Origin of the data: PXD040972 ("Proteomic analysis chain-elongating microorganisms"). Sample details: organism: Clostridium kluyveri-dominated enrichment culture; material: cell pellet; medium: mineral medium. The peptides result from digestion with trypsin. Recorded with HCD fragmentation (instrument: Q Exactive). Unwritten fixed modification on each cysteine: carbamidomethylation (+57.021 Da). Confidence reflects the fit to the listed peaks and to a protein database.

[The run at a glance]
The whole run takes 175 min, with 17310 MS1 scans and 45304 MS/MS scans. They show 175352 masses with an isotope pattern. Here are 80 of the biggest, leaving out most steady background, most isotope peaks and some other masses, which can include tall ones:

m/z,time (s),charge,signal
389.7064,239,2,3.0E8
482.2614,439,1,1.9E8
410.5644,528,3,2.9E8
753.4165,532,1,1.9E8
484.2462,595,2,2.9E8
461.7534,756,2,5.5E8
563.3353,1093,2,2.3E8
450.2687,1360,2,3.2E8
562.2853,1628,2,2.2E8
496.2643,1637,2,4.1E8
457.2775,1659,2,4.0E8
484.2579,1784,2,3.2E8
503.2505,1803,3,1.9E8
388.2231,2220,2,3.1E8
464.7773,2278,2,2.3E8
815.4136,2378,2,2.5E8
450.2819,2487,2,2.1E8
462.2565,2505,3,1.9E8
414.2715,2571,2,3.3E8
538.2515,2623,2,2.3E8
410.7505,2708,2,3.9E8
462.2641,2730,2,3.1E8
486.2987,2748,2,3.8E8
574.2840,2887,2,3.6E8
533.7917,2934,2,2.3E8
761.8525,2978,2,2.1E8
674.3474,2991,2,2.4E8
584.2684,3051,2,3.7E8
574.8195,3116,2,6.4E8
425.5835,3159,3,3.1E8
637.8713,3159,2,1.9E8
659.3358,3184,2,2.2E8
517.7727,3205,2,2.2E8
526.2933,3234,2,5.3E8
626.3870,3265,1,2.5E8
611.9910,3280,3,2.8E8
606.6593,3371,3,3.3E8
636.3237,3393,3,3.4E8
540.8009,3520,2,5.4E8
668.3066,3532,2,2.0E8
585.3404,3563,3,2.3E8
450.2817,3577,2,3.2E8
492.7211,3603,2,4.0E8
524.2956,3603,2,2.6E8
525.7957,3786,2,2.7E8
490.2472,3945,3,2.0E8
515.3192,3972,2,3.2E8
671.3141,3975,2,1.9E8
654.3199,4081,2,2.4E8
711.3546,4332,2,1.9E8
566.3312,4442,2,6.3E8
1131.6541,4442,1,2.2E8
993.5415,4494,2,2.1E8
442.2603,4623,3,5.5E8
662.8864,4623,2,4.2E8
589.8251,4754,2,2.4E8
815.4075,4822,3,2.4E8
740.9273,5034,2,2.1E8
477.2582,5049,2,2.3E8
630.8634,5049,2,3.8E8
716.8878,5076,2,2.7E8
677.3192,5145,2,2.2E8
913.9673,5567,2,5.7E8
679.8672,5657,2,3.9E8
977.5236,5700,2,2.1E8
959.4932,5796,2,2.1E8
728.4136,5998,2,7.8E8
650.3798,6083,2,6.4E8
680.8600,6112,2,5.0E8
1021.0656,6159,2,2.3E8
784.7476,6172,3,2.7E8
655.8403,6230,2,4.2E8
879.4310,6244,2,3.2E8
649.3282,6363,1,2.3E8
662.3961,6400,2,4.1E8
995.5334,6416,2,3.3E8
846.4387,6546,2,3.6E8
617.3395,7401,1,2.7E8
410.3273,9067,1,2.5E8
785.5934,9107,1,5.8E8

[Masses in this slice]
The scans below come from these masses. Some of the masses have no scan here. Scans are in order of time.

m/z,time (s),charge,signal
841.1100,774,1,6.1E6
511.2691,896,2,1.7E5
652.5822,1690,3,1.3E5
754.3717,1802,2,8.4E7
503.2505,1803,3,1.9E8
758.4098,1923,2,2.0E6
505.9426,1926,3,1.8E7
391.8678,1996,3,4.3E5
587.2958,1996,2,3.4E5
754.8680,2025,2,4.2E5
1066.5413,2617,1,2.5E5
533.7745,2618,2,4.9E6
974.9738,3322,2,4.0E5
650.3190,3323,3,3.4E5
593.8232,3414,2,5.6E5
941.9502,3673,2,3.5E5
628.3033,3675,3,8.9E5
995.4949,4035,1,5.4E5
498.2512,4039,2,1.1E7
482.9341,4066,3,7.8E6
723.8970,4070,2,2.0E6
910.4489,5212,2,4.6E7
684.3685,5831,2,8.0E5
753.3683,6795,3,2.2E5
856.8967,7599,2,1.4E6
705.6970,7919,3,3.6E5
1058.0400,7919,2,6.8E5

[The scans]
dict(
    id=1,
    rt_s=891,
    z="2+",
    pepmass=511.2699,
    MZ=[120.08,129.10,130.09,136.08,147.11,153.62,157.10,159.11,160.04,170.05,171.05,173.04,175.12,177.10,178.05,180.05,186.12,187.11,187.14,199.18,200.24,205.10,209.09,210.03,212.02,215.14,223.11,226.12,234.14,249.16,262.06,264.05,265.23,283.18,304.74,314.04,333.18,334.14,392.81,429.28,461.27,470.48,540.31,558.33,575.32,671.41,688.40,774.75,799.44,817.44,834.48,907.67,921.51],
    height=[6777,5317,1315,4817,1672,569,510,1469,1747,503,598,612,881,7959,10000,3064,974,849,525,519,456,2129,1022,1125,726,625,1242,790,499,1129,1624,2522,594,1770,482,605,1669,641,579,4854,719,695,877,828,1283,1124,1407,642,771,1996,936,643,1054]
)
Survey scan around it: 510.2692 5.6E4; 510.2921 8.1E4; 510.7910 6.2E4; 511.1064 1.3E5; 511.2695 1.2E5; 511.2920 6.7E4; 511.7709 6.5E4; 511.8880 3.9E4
Annotation: 147.11 [y1], 333.18 [y3], 461.27 [y4], 575.32 [y5], 688.40 [y6], 817.44 [y7], 205.10 [b2], 334.14 [b3], 129.10 [y1-H2O], 130.09 [y1-NH3], 177.10 [a2], 120.08 [imm(F)]
Top candidate: GFEINKGEK
P(correct): 0.99
Other candidates: none found

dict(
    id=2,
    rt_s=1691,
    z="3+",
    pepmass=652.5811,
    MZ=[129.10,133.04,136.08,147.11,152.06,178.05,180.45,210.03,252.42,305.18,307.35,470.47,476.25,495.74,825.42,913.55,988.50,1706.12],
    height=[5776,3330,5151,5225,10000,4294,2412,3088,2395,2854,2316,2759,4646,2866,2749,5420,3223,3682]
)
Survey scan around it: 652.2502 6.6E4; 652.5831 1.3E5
Annotation: nothing assigned
Top candidate: none found

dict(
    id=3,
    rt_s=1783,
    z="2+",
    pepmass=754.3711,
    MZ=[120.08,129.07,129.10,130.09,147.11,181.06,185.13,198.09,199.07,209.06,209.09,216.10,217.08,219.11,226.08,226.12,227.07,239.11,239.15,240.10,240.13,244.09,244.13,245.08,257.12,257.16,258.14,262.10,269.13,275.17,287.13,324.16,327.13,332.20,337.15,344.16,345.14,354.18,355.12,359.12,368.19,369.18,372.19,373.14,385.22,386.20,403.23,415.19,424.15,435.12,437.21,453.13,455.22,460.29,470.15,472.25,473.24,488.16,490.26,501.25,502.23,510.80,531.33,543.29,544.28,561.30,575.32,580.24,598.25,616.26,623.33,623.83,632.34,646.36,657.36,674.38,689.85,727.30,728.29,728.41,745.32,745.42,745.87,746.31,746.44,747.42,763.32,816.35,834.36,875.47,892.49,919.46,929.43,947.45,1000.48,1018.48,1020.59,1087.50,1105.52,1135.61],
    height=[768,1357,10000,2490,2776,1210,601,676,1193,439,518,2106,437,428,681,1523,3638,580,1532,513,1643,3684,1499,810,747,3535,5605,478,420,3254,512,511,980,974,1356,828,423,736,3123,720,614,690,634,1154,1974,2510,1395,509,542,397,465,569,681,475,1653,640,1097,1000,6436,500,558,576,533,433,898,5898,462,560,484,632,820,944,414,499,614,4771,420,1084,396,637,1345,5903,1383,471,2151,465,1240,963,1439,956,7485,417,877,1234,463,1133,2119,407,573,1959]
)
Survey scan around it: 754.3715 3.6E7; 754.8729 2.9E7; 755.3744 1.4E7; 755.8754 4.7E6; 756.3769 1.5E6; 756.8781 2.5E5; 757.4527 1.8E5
Annotation: 147.11 [y1], 275.17 [y2], 403.23 [y3], 490.26 [y4], 561.30 [y5], 674.38 [y6], 745.42 [y7], 892.49 [y8], 1020.59 [y9], 510.80 [y9(2+)], 1135.61 [y10], 632.34 [y11(2+)], 689.85 [y12(2+)], 245.08 [b2], 373.14 [b3], 488.16 [b4], 616.26 [b5], 763.32 [b6], 834.36 [b7], 947.45 [b8], 1018.48 [b9], 1105.52 [b10], 129.10 [y1-H2O], 130.09 [y1-NH3], 257.16 [y2-H2O], 258.14 [y2-NH3], 385.22 [y3-H2O], 386.20 [y3-NH3], 472.25 [y4-H2O], 473.24 [y4-NH3], 543.29 [y5-H2O], 544.28 [y5-NH3], 657.36 [y6-NH3], 875.47 [y8-NH3], 623.33 [y11-H2O(2+)], 623.83 [y11-NH3(2+)], 227.07 [b2-H2O], 355.12 [b3-H2O], 470.15 [b4-H2O], 598.25 [b5-H2O], 745.32 [b6-H2O], 816.35 [b7-H2O], 929.43 [b8-H2O], 1000.48 [b9-H2O], 1087.50 [b10-H2O], 217.08 [a2], 345.14 [a3], 919.46 [a8], 745.87 [p-NH3(2+)], 185.13 [AL internal], 198.09 [SQ-H2O internal], 216.10 [SQ internal], 219.11 [FA internal], 244.09 [DQ internal], 244.13 [DK internal], 257.12 [QQ internal], 269.13 [ASQ-H2O internal], 287.13 [ASQ internal], 332.20 [FAL internal], 344.16 [SQQ internal], 359.12 [DQD internal], 372.19 [QDK internal], 415.19 [ASQQ internal], 460.29 [KFAL internal], 120.08 [imm(F)]
Top candidate: EDQDKFALASQQK
P(correct): 0.99
Other candidates: none found

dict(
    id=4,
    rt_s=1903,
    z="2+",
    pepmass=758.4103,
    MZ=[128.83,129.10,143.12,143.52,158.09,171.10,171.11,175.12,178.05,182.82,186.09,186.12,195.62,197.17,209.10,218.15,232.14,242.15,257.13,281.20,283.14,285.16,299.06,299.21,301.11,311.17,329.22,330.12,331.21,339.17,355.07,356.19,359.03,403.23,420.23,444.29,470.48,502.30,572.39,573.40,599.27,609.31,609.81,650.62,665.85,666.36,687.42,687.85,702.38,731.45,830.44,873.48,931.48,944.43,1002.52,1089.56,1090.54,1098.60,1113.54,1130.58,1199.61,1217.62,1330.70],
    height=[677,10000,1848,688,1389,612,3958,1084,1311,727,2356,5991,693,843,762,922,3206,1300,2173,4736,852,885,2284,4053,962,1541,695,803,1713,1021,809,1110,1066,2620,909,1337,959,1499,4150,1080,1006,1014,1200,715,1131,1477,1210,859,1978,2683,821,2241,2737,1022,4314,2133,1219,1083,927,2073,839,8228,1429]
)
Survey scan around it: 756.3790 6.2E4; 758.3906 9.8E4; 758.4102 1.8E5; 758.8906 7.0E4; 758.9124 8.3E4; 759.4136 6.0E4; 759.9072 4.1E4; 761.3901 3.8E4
Annotation: 175.12 [y1], 232.14 [y2], 331.21 [y3], 444.29 [y4], 572.39 [y5], 687.42 [y6], 873.48 [y8], 1002.52 [y9], 1130.58 [y10], 1217.62 [y11], 609.31 [y11(2+)], 1330.70 [y12], 665.85 [y12(2+)], 186.12 [b2], 299.21 [b3], 944.43 [b9], 158.09 [y1-NH3], 1199.61 [y11-H2O], 281.20 [b3-H2O], 609.81 [y11(2+) M+1], 666.36 [y12(2+) M+1]
Top candidate: GKISQEDADKIVGR
P(correct): 0.99
Other candidates: none found

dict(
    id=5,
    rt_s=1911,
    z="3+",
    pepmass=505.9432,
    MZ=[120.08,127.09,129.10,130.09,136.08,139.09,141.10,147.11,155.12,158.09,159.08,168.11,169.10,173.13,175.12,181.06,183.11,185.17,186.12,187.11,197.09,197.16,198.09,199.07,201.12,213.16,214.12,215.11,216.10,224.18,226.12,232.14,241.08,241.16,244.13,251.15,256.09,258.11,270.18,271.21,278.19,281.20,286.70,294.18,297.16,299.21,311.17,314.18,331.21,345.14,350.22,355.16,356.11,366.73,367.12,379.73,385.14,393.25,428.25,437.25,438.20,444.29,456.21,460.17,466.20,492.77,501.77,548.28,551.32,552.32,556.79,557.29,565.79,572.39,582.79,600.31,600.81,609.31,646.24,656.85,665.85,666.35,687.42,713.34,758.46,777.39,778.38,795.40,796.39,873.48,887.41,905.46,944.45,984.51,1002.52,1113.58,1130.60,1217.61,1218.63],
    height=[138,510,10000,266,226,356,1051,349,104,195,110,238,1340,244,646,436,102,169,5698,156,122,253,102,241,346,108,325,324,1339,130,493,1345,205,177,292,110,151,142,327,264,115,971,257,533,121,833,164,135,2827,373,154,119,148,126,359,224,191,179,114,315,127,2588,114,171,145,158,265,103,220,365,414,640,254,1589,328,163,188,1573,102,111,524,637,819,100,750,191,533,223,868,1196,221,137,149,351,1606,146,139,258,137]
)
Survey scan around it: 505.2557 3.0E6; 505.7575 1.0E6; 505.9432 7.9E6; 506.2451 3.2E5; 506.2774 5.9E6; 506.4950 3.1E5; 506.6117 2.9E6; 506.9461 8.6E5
Same neutral mass as scan 4, in a different charge state and at about the same time. Shared peaks include scan 4's y4, y5, y6, y8, y9, y11, y11(2+) and y12(2+).
Annotation: 175.12 [y1], 232.14 [y2], 331.21 [y3], 444.29 [y4], 572.39 [y5], 286.70 [y5(2+)], 687.42 [y6], 379.73 [y7(2+)], 873.48 [y8], 437.25 [y8(2+)], 1002.52 [y9], 501.77 [y9(2+)], 565.79 [y10(2+)], 1217.61 [y11], 609.31 [y11(2+)], 665.85 [y12(2+)], 186.12 [b2], 299.21 [b3], 158.09 [y1-NH3], 215.11 [y2-NH3], 314.18 [y3-NH3], 278.19 [y5-NH3(2+)], 984.51 [y9-H2O], 492.77 [y9-H2O(2+)], 556.79 [y10-H2O(2+)], 557.29 [y10-NH3(2+)], 600.31 [y11-H2O(2+)], 656.85 [y12-H2O(2+)], 168.11 [b2-H2O], 169.10 [b2-NH3], 281.20 [b3-H2O], 141.10 [b3-H2O(2+)], 271.21 [a3], 173.13 [IS-CO internal], 183.11 [IS-H2O internal], 185.17 [IV-CO internal], 198.09 [SQ-H2O internal], 201.12 [IS internal], 213.16 [IV internal], 216.10 [SQ internal], 244.13 [DK internal], 258.11 [QE internal], 270.18 [IVG internal], 345.14 [SQE internal], 428.25 [ADKI internal], 460.17 [SQED internal], 600.81 [y11-H2O(2+) M+1], 666.35 [y12(2+) M+1]
Top candidate: GKISQEDADKIVGR
P(correct): 0.99
Other candidates: none found

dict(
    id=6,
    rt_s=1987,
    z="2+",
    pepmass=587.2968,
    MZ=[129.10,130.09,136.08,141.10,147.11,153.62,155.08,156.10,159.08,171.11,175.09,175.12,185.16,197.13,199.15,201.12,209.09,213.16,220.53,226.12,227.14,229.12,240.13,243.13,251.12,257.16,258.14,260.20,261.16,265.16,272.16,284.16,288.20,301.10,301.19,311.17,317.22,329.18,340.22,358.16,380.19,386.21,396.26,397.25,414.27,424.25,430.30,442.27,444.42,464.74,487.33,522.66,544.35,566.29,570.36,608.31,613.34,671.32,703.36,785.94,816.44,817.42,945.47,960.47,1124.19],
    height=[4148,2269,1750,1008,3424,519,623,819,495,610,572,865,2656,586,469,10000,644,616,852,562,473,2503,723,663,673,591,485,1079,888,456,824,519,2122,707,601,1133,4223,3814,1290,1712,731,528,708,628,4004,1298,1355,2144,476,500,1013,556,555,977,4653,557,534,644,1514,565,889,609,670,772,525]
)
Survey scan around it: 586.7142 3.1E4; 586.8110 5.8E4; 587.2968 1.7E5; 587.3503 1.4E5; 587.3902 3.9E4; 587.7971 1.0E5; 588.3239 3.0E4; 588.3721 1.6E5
Annotation: 147.11 [y1], 566.29 [y4], 703.36 [y5], 816.44 [y6], 945.47 [y7], 229.12 [b2], 358.16 [b3], 608.31 [b5], 129.10 [y1-H2O], 130.09 [y1-NH3], 257.16 [y2-H2O], 258.14 [y2-NH3], 386.21 [y3-NH3], 464.74 [y7-NH3(2+)], 201.12 [a2], 380.19 [EIH internal], 136.08 [imm(Y)]
Top candidate: DIEIHYQQK
P(correct): 0.99
Other candidates: none found

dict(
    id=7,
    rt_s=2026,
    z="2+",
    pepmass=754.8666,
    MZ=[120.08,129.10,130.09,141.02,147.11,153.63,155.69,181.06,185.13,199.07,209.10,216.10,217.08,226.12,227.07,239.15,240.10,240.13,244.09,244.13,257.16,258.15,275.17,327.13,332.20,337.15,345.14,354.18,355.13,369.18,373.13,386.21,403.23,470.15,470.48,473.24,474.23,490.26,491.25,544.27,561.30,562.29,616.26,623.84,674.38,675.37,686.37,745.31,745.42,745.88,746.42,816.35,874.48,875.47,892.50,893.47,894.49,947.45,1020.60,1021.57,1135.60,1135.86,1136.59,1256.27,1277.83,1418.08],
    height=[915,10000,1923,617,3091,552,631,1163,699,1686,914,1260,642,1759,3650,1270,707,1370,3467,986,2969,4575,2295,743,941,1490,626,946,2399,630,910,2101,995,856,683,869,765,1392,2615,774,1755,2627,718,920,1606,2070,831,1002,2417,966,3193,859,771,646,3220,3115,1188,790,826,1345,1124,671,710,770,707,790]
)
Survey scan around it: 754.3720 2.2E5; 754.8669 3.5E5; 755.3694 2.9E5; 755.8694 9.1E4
Annotation: 147.11 [y1], 275.17 [y2], 403.23 [y3], 490.26 [y4], 561.30 [y5], 674.38 [y6], 745.42 [y7], 892.50 [y8], 1020.60 [y9], 1135.60 [y10], 373.13 [b3], 616.26 [b5], 947.45 [b8], 474.23 [b8(2+)], 129.10 [y1-H2O], 130.09 [y1-NH3], 257.16 [y2-H2O], 258.15 [y2-NH3], 386.21 [y3-NH3], 473.24 [y4-NH3], 544.27 [y5-NH3], 874.48 [y8-H2O], 875.47 [y8-NH3], 227.07 [b2-H2O], 355.13 [b3-H2O], 470.15 [b4-H2O], 745.31 [b6-H2O], 816.35 [b7-H2O], 217.08 [a2], 345.14 [a3], 185.13 [AL internal], 216.10 [SQ internal], 244.09 [DQ internal], 244.13 [DK internal], 332.20 [FAL internal], 120.08 [imm(F)]
Top candidate: EDQDKFALASQQK with an M+1 precursor
P(correct): 0.60
Other candidates: EDQDKFALASQ(deam)QK [0.20]
A deamidated peptide is hard to tell from a heavier isotope of the unmodified one.

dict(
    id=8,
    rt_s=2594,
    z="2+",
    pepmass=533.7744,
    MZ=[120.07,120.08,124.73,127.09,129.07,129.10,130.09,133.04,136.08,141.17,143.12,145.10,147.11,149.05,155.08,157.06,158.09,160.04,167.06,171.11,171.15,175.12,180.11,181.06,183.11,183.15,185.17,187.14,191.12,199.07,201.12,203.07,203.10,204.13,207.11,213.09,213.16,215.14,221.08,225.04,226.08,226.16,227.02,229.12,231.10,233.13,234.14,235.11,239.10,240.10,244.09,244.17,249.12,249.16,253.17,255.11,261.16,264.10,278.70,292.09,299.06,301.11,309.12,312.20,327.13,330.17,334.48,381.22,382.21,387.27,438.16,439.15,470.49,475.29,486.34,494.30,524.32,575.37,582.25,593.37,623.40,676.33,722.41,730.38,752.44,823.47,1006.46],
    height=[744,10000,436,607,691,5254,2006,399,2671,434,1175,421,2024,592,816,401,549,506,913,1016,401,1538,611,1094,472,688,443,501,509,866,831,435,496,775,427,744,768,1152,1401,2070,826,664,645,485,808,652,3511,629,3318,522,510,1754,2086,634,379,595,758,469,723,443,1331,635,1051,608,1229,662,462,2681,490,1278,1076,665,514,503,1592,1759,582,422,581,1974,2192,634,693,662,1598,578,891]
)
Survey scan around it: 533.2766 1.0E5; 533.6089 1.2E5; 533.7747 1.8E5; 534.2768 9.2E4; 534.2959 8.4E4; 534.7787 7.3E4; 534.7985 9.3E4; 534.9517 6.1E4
Annotation: 147.11 [y1], 234.14 [y2], 381.22 [y3], 494.30 [y4], 593.37 [y5], 722.41 [y6], 823.47 [y7], 244.09 [b2], 129.10 [y1-H2O], 130.09 [y1-NH3], 226.08 [b2-H2O], 327.13 [b3-H2O], 330.17 [TEV internal], 120.08 [imm(F)]
Top candidate: ENTEVLFSK
P(correct): 0.99
Other candidates: none found

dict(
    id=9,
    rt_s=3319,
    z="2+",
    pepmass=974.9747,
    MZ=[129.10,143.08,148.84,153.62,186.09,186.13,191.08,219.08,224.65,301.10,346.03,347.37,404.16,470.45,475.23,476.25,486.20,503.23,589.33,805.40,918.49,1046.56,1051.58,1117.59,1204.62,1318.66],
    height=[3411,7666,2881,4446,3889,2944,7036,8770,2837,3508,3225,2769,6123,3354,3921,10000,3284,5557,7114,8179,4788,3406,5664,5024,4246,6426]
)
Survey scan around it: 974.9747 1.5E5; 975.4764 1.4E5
Annotation: 476.25 [y4], 589.33 [y5], 805.40 [y7], 918.49 [y8], 1046.56 [y9], 1117.59 [y10], 1204.62 [y11], 1318.66 [y12], 219.08 [b2], 404.16 [b4], 503.23 [b5], 129.10 [y1-H2O], 486.20 [b5-NH3], 191.08 [a2], 186.09 [AN internal]
Top candidate: SMANVQNSAQISEINSQK
P(correct): 0.99
Other candidates: none found

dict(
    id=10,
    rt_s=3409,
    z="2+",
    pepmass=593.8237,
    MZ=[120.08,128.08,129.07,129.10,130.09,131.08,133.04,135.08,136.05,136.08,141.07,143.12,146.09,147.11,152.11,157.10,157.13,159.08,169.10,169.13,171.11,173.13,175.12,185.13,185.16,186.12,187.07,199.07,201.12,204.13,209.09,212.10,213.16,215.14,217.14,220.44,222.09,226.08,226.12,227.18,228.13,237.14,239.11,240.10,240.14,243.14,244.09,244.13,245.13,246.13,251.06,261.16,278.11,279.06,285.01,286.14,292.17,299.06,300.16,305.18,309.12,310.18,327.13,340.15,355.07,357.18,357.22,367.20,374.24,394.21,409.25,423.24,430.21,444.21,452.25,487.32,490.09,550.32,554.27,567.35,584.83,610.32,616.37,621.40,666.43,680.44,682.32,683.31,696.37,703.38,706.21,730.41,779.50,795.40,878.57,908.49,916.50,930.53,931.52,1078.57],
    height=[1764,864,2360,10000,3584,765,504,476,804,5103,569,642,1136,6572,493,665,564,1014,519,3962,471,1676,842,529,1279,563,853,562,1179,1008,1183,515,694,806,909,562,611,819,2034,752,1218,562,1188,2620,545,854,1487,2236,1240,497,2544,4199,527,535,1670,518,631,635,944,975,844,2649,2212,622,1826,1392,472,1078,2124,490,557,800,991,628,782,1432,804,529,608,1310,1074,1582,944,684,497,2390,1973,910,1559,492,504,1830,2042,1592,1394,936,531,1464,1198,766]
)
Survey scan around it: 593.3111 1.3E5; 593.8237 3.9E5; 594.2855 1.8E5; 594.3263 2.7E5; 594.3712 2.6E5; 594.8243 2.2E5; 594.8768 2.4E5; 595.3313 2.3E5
Annotation: 147.11 [y1], 261.16 [y2], 374.24 [y3], 487.32 [y4], 616.37 [y5], 730.41 [y6], 930.53 [y8], 129.10 [y1-H2O], 130.09 [y1-NH3], 243.14 [y2-H2O], 244.13 [y2-NH3], 357.22 [y3-NH3], 239.11 [b2-H2O], 240.10 [b2-NH3], 327.13 [b3-NH3], 682.32 [b6-H2O], 795.40 [b7-H2O], 908.49 [b8-H2O], 584.83 [p-H2O(2+)], 357.18 [LNE internal], 444.21 [SLNE internal]
Top candidate: QQSLNELLNK
P(correct): 0.99
Other candidates: none found

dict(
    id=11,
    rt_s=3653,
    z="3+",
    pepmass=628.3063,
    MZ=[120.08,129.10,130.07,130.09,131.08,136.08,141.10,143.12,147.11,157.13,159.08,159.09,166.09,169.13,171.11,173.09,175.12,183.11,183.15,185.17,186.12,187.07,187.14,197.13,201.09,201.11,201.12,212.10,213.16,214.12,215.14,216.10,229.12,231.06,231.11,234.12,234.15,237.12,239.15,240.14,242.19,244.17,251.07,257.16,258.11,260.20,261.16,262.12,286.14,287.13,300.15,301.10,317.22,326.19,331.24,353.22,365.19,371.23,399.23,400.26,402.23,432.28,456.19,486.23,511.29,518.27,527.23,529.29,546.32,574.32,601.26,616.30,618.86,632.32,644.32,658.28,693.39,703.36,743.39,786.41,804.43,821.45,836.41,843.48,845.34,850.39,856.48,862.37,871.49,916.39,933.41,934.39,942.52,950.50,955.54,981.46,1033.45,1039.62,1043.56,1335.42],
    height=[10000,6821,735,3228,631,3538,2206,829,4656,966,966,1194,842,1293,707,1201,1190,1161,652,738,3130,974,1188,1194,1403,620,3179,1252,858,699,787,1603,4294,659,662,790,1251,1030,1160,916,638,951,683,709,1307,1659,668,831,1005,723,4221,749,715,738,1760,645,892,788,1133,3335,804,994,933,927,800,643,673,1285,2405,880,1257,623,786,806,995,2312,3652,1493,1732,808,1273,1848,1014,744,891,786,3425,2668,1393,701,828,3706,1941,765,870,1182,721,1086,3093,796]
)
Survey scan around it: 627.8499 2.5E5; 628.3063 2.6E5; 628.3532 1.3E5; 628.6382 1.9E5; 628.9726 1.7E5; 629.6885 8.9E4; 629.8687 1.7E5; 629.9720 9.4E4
Annotation: 147.11 [y1], 260.20 [y2], 331.24 [y3], 432.28 [y4], 546.32 [y5], 693.39 [y6], 821.45 [y7], 950.50 [y8], 257.16 [b2], 518.27 [b4], 632.32 [b5], 862.37 [b7], 933.41 [b8], 129.10 [y1-H2O], 130.09 [y1-NH3], 242.19 [y2-H2O], 804.43 [y7-NH3], 402.23 [y7-H2O(2+)], 239.15 [b2-H2O], 240.14 [b2-NH3], 845.34 [b7-NH3], 287.13 [NTA internal], 120.08 [imm(F)]
Top candidate: KQNFNDDAEQFNTALK
P(correct): 0.90
Other candidates: none found

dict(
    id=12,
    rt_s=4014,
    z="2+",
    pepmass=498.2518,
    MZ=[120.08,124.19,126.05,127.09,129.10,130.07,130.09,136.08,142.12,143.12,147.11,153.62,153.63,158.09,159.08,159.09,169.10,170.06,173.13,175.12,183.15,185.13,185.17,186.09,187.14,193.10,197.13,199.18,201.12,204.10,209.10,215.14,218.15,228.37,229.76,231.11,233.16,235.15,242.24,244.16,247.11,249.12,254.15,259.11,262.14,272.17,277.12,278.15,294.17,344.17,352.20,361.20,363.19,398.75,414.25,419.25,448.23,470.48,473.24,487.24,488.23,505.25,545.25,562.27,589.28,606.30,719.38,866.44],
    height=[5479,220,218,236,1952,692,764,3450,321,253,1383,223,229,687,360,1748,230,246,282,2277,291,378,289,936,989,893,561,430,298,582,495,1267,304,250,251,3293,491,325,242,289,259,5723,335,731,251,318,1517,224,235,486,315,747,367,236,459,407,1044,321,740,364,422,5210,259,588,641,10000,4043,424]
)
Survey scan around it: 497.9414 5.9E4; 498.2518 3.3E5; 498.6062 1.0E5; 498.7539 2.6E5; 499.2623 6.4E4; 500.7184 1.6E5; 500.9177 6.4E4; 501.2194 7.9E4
Annotation: 175.12 [y1], 361.20 [y2], 448.23 [y3], 505.25 [y4], 606.30 [y5], 719.38 [y6], 277.12 [b2], 158.09 [y1-NH3], 344.17 [y2-NH3], 487.24 [y4-H2O], 488.23 [y4-NH3], 589.28 [y5-NH3], 259.11 [b2-H2O], 473.24 [b4-H2O], 249.12 [a2], 187.14 [IT-CO internal], 197.13 [IT-H2O internal], 215.14 [IT internal], 120.08 [imm(F)], 159.09 [imm(W)]
Top candidate: EFITGSWR
P(correct): 0.99
Other candidates: none found

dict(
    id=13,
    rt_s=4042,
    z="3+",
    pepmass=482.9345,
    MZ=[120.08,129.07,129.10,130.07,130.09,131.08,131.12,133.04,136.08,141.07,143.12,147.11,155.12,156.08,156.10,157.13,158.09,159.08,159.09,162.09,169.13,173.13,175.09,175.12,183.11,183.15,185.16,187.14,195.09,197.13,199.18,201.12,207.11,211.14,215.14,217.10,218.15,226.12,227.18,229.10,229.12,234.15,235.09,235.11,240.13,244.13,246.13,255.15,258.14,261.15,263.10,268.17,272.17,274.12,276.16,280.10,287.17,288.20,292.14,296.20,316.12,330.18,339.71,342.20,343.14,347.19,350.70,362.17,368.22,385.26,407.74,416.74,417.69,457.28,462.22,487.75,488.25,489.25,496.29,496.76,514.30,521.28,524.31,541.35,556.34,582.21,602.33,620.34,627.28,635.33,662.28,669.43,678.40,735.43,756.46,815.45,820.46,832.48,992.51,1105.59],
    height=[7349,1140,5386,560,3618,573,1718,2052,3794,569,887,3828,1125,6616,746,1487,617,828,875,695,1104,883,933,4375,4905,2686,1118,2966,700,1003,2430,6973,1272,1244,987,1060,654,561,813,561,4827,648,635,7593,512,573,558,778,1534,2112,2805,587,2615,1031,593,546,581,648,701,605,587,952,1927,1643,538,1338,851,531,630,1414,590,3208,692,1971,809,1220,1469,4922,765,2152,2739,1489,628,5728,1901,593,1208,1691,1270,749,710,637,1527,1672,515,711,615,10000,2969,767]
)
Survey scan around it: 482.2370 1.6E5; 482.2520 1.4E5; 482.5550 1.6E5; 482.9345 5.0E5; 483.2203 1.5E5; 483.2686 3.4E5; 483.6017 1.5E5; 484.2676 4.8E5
Annotation: 175.12 [y1], 288.20 [y2], 541.35 [y5], 678.40 [y6], 339.71 [y6(2+)], 735.43 [y7], 368.22 [y7(2+)], 832.48 [y8], 416.74 [y8(2+)], 992.51 [y9], 496.76 [y9(2+)], 1105.59 [y10], 229.12 [b2], 342.20 [b3], 158.09 [y1-NH3], 524.31 [y5-NH3], 815.45 [y8-NH3], 201.12 [a2], 292.14 [PGH internal], 133.04 [imm(C(cam))]
Top candidate: IDIICPGHGPVLR
P(correct): 0.99
Other candidates: none found

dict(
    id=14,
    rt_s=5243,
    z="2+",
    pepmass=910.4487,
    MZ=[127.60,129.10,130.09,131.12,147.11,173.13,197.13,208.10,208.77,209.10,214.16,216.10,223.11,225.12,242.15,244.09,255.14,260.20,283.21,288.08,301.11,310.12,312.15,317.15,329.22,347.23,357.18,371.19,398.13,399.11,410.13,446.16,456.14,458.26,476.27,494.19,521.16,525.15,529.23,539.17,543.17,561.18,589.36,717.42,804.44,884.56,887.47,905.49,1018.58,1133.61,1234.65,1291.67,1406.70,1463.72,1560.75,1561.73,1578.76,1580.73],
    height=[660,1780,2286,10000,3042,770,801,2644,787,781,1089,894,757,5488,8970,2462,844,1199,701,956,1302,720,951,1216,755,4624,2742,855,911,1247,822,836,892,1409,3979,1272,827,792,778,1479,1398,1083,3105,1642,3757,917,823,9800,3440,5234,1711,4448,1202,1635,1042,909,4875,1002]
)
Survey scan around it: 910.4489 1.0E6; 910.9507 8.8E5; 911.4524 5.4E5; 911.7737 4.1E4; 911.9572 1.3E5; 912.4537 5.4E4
Annotation: nothing assigned
Top candidate: unassigned

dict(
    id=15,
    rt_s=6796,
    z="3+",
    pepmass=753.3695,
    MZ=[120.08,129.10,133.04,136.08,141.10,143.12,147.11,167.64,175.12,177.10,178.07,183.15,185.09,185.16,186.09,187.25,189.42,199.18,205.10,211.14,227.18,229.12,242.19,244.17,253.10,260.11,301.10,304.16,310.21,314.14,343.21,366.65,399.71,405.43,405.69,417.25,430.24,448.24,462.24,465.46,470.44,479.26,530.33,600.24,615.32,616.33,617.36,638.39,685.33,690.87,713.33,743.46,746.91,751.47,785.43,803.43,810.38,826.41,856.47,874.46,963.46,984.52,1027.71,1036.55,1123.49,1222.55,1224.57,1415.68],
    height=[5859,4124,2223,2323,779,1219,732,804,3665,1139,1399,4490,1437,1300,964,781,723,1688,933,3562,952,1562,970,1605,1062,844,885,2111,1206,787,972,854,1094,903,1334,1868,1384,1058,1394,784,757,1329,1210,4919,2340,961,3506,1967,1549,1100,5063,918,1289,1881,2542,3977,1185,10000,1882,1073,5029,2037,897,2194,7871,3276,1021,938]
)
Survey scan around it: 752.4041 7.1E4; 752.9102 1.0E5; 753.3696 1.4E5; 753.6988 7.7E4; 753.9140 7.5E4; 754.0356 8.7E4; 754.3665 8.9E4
Annotation: 175.12 [y1], 304.16 [y2], 417.25 [y3], 530.33 [y4], 617.36 [y5], 803.43 [y7], 963.46 [y8], 1123.49 [y9], 1222.55 [y10], 600.24 [b5], 713.33 [b6], 826.41 [b7], 462.24 [b8(2+)], 1036.55 [b9], 685.33 [a6], 183.15 [IP-CO internal], 199.18 [II-CO internal], 211.14 [IP internal], 227.18 [II internal], 229.12 [DI internal], 253.10 [HD internal], 260.11 [VC internal], 310.21 [PIV internal], 479.26 [HDII internal], 120.08 [imm(F)], 133.04 [imm(C(cam))]
Top candidate: AFEHDIIPIVCCGESLLER
P(correct): 0.99
Other candidates: none found

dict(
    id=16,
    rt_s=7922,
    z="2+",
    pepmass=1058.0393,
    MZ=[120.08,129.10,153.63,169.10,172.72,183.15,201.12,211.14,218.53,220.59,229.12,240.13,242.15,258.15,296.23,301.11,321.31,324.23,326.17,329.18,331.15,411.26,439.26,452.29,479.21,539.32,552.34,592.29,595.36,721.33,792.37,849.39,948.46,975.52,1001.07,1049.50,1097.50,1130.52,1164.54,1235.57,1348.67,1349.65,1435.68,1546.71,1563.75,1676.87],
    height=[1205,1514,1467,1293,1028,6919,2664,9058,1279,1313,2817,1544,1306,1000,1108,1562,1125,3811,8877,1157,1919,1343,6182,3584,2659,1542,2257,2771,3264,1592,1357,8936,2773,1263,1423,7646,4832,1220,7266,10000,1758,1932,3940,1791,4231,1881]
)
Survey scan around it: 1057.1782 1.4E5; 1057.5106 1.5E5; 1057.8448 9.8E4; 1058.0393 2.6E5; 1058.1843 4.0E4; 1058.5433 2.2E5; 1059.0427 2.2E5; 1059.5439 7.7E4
Annotation: 479.21 [y4], 592.29 [y5], 721.33 [y6], 792.37 [y7], 849.39 [y8], 948.46 [y9], 1049.50 [y10], 1164.54 [y11], 1235.57 [y12], 1348.67 [y13], 1435.68 [y14], 1563.75 [y15], 229.12 [b2], 326.17 [b3], 439.26 [b4], 552.34 [b5], 1546.71 [y15-NH3], 1676.87 [b17-NH3], 201.12 [a2], 411.26 [a4], 183.15 [LP-CO internal], 211.14 [LP internal], 240.13 [TVG-H2O internal], 242.15 [IQ internal], 258.15 [TVG internal], 324.23 [LPL internal], 329.18 [IQS internal], 452.29 [PLIQ internal], 539.32 [PLIQS internal]
Top candidate: DLPLIQSLADTVGAELGCSR
P(correct): 0.99
Other candidates: none found

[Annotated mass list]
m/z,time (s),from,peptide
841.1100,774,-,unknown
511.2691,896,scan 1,GFEINKGEK
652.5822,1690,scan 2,unknown
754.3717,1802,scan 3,EDQDKFALASQQK
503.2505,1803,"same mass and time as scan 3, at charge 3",EDQDKFALASQQK
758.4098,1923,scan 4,GKISQEDADKIVGR
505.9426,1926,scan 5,GKISQEDADKIVGR
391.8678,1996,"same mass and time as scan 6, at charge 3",DIEIHYQQK
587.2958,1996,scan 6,DIEIHYQQK
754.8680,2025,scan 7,EDQDKFALASQQK with an M+1 precursor (uncertain)
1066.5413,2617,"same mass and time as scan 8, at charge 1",ENTEVLFSK
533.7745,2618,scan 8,ENTEVLFSK
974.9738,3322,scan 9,SMANVQNSAQISEINSQK
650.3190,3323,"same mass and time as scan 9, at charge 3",SMANVQNSAQISEINSQK
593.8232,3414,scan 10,QQSLNELLNK
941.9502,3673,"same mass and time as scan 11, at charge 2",KQNFNDDAEQFNTALK
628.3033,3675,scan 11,KQNFNDDAEQFNTALK
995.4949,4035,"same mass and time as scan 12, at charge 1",EFITGSWR
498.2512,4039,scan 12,EFITGSWR
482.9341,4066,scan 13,IDIICPGHGPVLR
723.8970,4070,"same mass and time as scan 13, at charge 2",IDIICPGHGPVLR
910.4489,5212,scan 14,unknown
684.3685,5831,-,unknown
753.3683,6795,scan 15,AFEHDIIPIVCCGESLLER
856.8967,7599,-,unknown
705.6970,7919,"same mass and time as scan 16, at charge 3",DLPLIQSLADTVGAELGCSR
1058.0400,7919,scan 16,DLPLIQSLADTVGAELGCSR